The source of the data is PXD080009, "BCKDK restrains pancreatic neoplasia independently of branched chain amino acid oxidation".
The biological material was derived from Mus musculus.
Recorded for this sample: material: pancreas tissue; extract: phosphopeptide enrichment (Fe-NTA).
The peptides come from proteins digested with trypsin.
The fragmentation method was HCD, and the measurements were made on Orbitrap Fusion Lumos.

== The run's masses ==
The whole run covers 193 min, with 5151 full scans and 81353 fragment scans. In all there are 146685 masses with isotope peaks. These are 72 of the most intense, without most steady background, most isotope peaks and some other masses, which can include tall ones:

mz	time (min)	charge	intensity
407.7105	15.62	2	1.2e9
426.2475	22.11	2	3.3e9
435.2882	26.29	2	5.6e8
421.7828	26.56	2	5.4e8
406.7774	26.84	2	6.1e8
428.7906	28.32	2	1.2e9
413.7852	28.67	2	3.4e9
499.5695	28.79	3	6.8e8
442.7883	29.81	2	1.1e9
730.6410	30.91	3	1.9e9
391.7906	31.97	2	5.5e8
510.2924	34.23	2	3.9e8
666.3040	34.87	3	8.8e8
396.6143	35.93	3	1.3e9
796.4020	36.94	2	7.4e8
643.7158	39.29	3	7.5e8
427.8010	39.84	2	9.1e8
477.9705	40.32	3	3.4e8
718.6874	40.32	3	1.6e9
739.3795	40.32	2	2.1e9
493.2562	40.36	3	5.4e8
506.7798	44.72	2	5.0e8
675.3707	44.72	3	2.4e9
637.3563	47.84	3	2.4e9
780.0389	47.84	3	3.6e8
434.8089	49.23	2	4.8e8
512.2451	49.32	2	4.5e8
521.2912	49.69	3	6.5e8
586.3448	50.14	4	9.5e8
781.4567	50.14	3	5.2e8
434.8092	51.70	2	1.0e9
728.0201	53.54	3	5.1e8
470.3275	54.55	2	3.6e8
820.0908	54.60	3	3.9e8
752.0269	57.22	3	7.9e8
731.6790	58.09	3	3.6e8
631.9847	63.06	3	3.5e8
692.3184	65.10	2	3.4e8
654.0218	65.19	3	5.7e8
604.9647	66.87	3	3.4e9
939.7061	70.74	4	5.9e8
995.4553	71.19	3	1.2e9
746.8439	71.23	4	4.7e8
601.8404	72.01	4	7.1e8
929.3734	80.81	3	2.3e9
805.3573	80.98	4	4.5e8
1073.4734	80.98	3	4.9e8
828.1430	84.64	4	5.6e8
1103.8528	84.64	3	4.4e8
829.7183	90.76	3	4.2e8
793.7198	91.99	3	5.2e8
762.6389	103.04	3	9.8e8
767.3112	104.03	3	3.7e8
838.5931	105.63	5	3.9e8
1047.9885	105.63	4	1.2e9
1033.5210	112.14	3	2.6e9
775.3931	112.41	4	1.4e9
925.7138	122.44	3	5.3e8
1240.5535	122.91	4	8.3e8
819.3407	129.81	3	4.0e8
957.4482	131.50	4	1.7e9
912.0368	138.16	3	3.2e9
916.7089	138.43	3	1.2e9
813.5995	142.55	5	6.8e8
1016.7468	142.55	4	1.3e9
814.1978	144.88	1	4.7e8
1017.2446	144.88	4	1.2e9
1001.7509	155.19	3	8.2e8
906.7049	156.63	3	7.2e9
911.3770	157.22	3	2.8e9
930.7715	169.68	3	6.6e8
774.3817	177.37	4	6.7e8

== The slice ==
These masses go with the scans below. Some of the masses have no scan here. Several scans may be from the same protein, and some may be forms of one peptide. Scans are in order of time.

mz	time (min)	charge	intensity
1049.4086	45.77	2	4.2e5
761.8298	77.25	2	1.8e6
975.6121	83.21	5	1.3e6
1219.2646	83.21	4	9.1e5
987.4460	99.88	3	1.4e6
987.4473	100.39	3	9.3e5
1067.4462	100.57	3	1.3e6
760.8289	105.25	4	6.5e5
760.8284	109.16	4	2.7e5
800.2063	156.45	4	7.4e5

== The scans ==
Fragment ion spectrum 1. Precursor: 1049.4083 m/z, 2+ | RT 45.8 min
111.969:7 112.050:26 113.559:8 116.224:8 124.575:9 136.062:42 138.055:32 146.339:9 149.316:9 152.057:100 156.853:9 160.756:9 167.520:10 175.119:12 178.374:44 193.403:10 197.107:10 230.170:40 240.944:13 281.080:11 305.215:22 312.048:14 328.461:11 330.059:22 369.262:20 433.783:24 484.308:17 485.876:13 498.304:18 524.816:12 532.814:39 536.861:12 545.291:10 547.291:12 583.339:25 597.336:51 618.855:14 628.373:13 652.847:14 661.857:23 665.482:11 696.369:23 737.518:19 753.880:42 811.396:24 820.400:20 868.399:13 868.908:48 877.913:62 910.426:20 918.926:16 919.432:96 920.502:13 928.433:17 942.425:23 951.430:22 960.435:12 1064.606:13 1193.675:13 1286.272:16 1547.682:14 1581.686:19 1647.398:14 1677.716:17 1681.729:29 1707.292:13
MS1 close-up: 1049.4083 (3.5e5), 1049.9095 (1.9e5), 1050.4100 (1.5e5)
Candidate peptides: unknown

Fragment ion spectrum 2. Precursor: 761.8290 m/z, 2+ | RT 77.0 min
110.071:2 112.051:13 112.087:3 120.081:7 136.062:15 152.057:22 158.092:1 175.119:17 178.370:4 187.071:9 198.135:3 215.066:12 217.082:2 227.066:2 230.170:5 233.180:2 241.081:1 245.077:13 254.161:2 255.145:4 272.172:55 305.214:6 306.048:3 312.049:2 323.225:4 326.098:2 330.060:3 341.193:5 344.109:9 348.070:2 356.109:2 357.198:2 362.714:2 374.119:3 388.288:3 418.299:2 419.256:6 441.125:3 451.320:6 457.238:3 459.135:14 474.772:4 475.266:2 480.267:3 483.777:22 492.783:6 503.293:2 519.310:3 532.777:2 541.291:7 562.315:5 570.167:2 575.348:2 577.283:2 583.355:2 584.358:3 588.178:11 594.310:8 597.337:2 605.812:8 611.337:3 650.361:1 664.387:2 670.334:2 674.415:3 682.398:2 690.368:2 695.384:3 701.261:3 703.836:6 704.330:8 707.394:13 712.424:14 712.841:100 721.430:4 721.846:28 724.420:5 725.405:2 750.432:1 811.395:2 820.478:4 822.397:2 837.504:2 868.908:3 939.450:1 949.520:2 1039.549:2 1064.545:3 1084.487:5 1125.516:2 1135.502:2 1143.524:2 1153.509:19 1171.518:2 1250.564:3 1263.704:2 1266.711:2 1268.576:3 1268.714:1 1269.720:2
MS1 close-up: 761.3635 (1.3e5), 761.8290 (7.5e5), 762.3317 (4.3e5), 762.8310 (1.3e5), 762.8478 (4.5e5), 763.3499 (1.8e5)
Candidate peptides: no reliable match

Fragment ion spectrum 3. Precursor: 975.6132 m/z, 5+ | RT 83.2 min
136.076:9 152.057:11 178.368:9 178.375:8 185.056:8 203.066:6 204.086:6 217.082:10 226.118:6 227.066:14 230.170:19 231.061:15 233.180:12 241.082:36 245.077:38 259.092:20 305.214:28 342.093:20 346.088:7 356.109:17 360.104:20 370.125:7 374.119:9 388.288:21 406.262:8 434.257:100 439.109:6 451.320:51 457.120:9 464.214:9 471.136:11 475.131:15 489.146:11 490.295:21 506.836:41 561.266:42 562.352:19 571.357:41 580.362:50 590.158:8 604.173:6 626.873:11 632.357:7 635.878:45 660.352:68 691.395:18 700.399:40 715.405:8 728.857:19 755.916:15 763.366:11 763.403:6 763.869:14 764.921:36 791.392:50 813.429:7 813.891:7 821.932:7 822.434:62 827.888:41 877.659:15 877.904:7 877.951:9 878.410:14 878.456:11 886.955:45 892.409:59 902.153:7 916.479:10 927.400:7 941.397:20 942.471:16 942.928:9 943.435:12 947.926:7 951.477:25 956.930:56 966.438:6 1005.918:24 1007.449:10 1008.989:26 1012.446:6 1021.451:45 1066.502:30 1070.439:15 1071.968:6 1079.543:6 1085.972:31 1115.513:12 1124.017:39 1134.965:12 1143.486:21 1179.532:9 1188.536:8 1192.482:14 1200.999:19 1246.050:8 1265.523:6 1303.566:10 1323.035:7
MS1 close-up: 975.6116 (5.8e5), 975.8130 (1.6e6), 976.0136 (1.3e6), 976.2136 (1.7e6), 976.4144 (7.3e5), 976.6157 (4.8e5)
Candidate peptides:
- [TMTpro]-EPEMPGPREES[Phospho]EEEEEDDEDDDEEDEEEEK[TMTpro]EK[TMTpro], 99%
Interpreted peaks: y1 at 451.320 | y2 at 580.362 | y3++ at 506.836 | y4++ at 571.357 | y5++ at 635.878 | y6++ at 700.399 | y7++ at 764.921 | y8++ at 822.434 | y9++ at 886.955 | y10++ at 951.477 | y11++ at 1008.989 | y12++ at 1066.502 | y13++ at 1124.017 | y14++ at 1188.536 | y15++ at 1246.050 | y16++ at 1303.566 | b1 at 434.257 | b3 at 660.352 | b4 at 791.392 | b10++ at 728.857 | b13++ at 941.397 | b14++ at 1005.918 | b15++ at 1070.439 | b16++ at 1134.965 | b17++ at 1192.482 | y2-H2O at 562.352 | y5-H2O++ at 626.873 | y6-H2O++ at 691.395 | y7-H2O++ at 755.916 | y8-H2O++ at 813.429 | y9-H2O++ at 877.951 | y10-H2O++ at 942.471 | y13-NH3++ at 1115.513 | y14-H2O++ at 1179.532 | b11-H3PO4++ at 763.366 | b12-H3PO4++ at 827.888 | b13-H3PO4++ at 892.409 | b14-H3PO4++ at 956.930 | b15-H3PO4++ at 1021.451 | b16-H3PO4++ at 1085.972 | b17-H3PO4++ at 1143.486 | b18-H3PO4++ at 1200.999 | b19-H3PO4++ at 1265.523 | b20-H3PO4++ at 1323.035 | a1 at 406.262 | a3 at 632.357 | a4 at 763.403 | internal-DD-CO at 203.066 | internal-ED-CO at 217.082 | internal-ED-H2O at 227.066 | internal-DD at 231.061 | internal-EE-H2O at 241.082 | internal-ED at 245.077 | internal-EE at 259.092 | internal-EDD-H2O at 342.093 | internal-DDD at 346.088 | internal-EED-H2O at 356.109 | internal-EDD at 360.104 | internal-EED at 374.119 | internal-DDED at 475.131 | internal-EEDD at 489.146 | intact tag at 305.214 | b11-H3PO4++ M+1 at 763.869 | y9-H2O++ M+1 at 878.456

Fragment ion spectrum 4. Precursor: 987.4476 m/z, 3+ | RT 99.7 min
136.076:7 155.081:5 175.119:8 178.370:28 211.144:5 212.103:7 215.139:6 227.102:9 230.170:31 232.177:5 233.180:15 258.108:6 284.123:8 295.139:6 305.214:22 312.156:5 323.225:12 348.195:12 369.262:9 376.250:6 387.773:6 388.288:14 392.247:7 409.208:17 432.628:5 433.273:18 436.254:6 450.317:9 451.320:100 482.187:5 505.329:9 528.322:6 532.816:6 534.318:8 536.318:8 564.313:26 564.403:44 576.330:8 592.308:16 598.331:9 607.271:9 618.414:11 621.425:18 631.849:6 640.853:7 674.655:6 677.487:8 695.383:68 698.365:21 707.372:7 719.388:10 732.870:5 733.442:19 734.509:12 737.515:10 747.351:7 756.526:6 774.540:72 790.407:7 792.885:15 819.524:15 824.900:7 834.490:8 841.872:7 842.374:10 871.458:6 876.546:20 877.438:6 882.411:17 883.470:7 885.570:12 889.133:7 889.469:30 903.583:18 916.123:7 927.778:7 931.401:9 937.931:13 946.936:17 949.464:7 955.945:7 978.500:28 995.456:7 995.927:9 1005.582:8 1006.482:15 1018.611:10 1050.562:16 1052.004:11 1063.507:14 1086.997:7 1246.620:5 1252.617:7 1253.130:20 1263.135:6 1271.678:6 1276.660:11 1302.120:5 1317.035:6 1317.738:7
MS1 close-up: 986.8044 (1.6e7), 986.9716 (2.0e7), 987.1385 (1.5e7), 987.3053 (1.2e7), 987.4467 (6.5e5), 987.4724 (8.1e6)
Candidate peptides:
- [TMTpro]-K[TMTpro]ES[Phospho]ESEDS[Phospho]S[Phospho]DDEPLIK[TMTpro], 75%
- [TMTpro]-K[TMTpro]ESES[Phospho]EDS[Phospho]S[Phospho]DDEPLIK[TMTpro], 20%
Too few site-determining ions to place the modification firmly.
Interpreted peaks (first sequence): y1 at 451.320 | y2 at 564.403 | y3 at 677.487 | y4 at 774.540 | y4++ at 387.773 | y5 at 903.583 | y6 at 1018.611 | b1 at 737.515 | b1++ at 369.262 | b7++ at 747.351 | y4-H2O at 756.526 | y5-H2O at 885.570 | b4-H3PO4++ at 532.816 | b5-H3PO4++ at 576.330 | b6-H3PO4++ at 640.853 | b7-H3PO4++ at 698.365 | intact tag at 305.214

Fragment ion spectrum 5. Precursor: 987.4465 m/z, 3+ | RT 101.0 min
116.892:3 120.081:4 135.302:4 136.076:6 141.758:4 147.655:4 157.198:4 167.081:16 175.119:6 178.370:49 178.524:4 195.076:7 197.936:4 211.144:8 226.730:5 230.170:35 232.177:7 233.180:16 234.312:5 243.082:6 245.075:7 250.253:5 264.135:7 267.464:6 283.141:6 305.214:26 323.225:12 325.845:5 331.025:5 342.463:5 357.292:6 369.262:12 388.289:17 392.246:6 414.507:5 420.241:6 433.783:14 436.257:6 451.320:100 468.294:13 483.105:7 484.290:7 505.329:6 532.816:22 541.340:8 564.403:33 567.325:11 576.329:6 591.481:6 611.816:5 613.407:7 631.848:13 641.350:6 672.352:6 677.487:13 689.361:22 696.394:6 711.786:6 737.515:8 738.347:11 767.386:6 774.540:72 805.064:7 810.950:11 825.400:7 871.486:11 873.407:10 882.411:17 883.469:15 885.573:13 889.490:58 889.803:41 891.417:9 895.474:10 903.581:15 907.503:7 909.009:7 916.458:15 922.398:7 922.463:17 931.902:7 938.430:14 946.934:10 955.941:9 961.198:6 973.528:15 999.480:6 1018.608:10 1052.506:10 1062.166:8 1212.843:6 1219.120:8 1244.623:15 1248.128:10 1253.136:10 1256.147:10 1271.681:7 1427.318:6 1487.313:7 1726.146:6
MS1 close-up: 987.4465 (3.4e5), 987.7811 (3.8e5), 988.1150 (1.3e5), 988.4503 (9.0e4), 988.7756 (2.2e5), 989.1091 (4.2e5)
Candidate peptides:
- [TMTpro]-K[TMTpro]ES[Phospho]ES[Phospho]EDS[Phospho]SDDEPLIK[TMTpro], 35%
- [TMTpro]-K[TMTpro]ES[Phospho]ESEDS[Phospho]S[Phospho]DDEPLIK[TMTpro], 35%
- [TMTpro]-K[TMTpro]ES[Phospho]ES[Phospho]EDSS[Phospho]DDEPLIK[TMTpro], 25%
Too few site-determining ions to place the modification firmly.
Interpreted peaks (first sequence): y1 at 451.320 | y2 at 564.403 | y3 at 677.487 | y4 at 774.540 | y5 at 903.581 | y6 at 1018.608 | y7++ at 567.325 | b1 at 737.515 | b1++ at 369.262 | b2++ at 433.783 | y5-H2O at 885.573 | y11-H3PO4++ at 767.386 | b3-H3PO4++ at 468.294 | b4-H3PO4++ at 532.816 | b7-H3PO4++ at 738.347 | intact tag at 305.214

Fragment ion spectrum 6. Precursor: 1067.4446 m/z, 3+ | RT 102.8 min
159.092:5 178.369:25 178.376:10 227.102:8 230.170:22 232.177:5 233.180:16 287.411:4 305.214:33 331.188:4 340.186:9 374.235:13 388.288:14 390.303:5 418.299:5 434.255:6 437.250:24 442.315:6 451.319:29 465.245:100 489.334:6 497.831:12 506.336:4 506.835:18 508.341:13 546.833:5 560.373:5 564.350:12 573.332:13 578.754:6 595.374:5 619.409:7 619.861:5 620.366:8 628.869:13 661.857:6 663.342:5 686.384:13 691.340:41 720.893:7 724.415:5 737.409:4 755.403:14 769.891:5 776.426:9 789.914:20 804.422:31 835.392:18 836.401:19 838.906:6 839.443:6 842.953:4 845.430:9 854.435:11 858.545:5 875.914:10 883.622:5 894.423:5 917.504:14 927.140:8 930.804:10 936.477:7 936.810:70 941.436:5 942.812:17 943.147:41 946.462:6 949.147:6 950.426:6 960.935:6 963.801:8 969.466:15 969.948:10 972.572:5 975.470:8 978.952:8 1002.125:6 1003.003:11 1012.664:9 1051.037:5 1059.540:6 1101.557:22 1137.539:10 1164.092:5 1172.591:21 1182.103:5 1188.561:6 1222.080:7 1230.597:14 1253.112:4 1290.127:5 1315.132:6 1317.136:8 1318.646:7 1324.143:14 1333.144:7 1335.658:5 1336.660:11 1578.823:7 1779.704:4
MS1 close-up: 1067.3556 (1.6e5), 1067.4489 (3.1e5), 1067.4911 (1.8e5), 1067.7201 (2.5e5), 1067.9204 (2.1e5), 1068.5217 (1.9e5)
Candidate peptides:
- [TMTpro]-C[Carbamidomethyl]PEILS[Phospho]DES[Phospho]S[Phospho]S[Phospho]DEDEK[TMTpro]K[TMTpro], 95%
Interpreted peaks: y1 at 451.319 | y2 at 883.622 | y2++ at 442.315 | y3 at 1012.664 | y3++ at 506.835 | y4++ at 564.350 | y5++ at 628.869 | y6++ at 686.384 | b1 at 465.245 | b3 at 691.340 | b4 at 804.422 | b5 at 917.504 | y3-H2O++ at 497.831 | y5-H2O++ at 619.861 | y7-H3PO4++ at 720.893 | b7-H3PO4 at 1101.557 | b8-H3PO4 at 1230.597 | a1 at 437.250 | a3 at 663.342 | a4 at 776.426 | internal-PEI at 340.186 | intact tag at 305.214

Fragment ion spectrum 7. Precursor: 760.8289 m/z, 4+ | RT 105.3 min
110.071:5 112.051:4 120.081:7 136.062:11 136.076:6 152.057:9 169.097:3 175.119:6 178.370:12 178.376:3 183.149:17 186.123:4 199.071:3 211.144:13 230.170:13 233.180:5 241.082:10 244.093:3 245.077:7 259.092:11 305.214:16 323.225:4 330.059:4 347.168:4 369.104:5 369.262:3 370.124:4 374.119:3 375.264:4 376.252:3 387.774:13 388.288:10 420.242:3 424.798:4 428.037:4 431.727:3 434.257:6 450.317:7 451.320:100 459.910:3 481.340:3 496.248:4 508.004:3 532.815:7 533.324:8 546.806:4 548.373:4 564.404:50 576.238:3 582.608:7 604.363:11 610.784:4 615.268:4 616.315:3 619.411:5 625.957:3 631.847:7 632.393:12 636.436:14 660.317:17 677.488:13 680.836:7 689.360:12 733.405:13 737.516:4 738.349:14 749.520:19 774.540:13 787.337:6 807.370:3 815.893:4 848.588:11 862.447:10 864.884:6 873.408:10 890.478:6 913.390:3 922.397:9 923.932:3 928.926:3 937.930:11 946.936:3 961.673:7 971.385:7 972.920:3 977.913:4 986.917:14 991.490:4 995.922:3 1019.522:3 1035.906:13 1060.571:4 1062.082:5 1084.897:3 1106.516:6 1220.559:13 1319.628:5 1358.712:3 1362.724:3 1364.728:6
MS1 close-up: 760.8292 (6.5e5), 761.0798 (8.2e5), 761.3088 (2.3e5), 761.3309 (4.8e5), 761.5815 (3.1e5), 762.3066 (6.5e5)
Candidate peptides:
- [TMTpro]-K[TMTpro]ES[Phospho]ES[Phospho]EDS[Phospho]S[Phospho]DDEPLIK[TMTpro], 95%
Interpreted peaks: y1 at 451.320 | y2 at 564.404 | y3 at 677.488 | y4 at 774.540 | y4++ at 387.774 | b1 at 737.516 | b1++ at 369.262 | b7++ at 787.337 | y11-H3PO4++ at 807.370 | b4-H3PO4++ at 532.815 | b5-H3PO4++ at 616.315 | b6-H3PO4++ at 680.836 | b7-H3PO4++ at 738.349 | b12-H3PO4++ at 1084.897 | intact tag at 305.214

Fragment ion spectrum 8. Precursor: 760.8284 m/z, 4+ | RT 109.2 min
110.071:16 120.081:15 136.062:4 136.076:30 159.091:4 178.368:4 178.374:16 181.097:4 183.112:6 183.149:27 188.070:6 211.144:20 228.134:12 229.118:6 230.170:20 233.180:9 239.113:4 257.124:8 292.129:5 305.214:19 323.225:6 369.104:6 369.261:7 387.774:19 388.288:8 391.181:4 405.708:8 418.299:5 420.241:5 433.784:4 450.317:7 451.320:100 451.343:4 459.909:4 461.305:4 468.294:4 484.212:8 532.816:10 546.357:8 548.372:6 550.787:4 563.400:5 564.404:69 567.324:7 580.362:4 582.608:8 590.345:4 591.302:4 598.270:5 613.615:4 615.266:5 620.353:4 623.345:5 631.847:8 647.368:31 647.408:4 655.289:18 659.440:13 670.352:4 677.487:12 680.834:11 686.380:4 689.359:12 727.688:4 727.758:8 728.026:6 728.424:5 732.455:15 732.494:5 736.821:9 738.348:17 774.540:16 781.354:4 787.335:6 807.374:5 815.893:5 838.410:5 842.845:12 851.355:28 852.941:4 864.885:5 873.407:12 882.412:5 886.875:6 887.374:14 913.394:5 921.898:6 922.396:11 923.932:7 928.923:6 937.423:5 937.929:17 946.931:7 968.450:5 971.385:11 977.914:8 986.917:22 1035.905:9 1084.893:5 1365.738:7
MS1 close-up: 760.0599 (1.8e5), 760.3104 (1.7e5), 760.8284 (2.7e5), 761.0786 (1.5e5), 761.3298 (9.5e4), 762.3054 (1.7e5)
The same precursor as scan 7, but 4 min later. Shared peaks include scan 7's b1++, b7++, y1, y2, y3, y4 and y4++.
Candidate peptides:
- [TMTpro]-K[TMTpro]ES[Phospho]ES[Phospho]EDS[Phospho]S[Phospho]DDEPLIK[TMTpro], 98%
Interpreted peaks: y1 at 451.320 | y2 at 564.404 | y3 at 677.487 | y4 at 774.540 | y4++ at 387.774 | y7++ at 567.324 | b1++ at 369.261 | b2++ at 433.784 | b7++ at 787.335 | y11-H3PO4++ at 807.374 | b3-H3PO4++ at 468.294 | b4-H3PO4++ at 532.816 | b6-H3PO4++ at 680.834 | b7-H3PO4++ at 738.348 | b12-H3PO4++ at 1084.893 | intact tag at 305.214

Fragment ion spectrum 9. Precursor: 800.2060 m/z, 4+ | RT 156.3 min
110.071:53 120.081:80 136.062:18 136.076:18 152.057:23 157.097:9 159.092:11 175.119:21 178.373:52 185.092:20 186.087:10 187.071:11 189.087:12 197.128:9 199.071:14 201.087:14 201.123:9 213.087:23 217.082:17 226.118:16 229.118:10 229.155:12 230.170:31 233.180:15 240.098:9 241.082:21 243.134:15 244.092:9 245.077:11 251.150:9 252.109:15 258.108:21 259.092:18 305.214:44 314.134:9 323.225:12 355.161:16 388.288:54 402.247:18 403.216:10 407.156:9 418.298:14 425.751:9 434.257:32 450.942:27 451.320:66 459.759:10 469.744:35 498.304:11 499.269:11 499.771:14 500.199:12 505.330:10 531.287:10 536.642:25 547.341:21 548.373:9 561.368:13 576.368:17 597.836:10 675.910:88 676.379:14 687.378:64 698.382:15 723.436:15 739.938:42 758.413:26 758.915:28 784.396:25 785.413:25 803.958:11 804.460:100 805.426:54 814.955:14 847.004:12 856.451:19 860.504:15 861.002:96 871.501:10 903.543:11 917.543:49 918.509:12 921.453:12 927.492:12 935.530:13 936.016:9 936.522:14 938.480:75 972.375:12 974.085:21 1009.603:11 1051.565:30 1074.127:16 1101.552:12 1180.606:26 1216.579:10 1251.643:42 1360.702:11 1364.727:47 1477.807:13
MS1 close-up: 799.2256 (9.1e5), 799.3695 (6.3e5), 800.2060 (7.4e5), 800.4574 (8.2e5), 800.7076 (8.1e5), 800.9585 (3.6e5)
Candidate peptides:
- [TMTpro]-EIEELK[TMTpro]QELILAEIHNGVEQVR, 99%
Interpreted peaks: y1 at 175.119 | y3 at 402.247 | y4 at 531.287 | y6 at 687.378 | y8 at 938.480 | y8++ at 469.744 | y9 at 1051.565 | y10 at 1180.606 | y11 at 1251.643 | y12 at 1364.727 | y13 at 1477.807 | b1 at 434.257 | b2 at 547.341 | b3 at 676.379 | b4 at 805.426 | b5 at 918.509 | b6++ at 675.910 | b7++ at 739.938 | b8++ at 804.460 | b9++ at 861.002 | b10++ at 917.543 | b11++ at 974.085 | b12++ at 1009.603 | b13++ at 1074.127 | y7-NH3 at 784.396 | y8-NH3 at 921.453 | internal-GV at 157.097 | internal-AE at 201.087 | internal-VE-CO at 201.123 | internal-VE at 229.118 | internal-QE-H2O at 240.098 | internal-EE-H2O at 241.082 | internal-IE at 243.134 | internal-IH at 251.150 | internal-HN at 252.109 | internal-QE at 258.108 | internal-EE at 259.092 | internal-K[TMTpro]Q at 561.368 | immonium H at 110.071 | intact tag at 305.214

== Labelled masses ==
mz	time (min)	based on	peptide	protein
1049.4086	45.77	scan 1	unknown	-
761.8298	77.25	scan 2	unknown	-
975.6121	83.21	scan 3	[TMTpro]-EPEMPGPREES[Phospho]EEEEEDDEDDDEEDEEEEK[TMTpro]EK[TMTpro]	Dek
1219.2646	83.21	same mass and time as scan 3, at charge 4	[TMTpro]-EPEMPGPREES[Phospho]EEEEEDDEDDDEEDEEEEK[TMTpro]EK[TMTpro]	Dek
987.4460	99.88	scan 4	[TMTpro]-K[TMTpro]ES[Phospho]ESEDS[Phospho]S[Phospho]DDEPLIK[TMTpro] (site uncertain)	Dek
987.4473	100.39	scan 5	[TMTpro]-K[TMTpro]ES[Phospho]ES[Phospho]EDS[Phospho]SDDEPLIK[TMTpro] (site uncertain)	Dek
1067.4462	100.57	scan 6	[TMTpro]-C[Carbamidomethyl]PEILS[Phospho]DES[Phospho]S[Phospho]S[Phospho]DEDEK[TMTpro]K[TMTpro]	Dek
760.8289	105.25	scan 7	[TMTpro]-K[TMTpro]ES[Phospho]ES[Phospho]EDS[Phospho]S[Phospho]DDEPLIK[TMTpro]	Dek
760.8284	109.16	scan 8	[TMTpro]-K[TMTpro]ES[Phospho]ES[Phospho]EDS[Phospho]S[Phospho]DDEPLIK[TMTpro]	Dek
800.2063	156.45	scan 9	[TMTpro]-EIEELK[TMTpro]QELILAEIHNGVEQVR	Aimp1

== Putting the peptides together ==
- Scans 3, 4, 5, 6, 7 and 8: 3 peptides of Protein DEK (Dek, Q7TNV0). These scans cover residues 23-54, 226-242 and 304-319 of its 380 residues.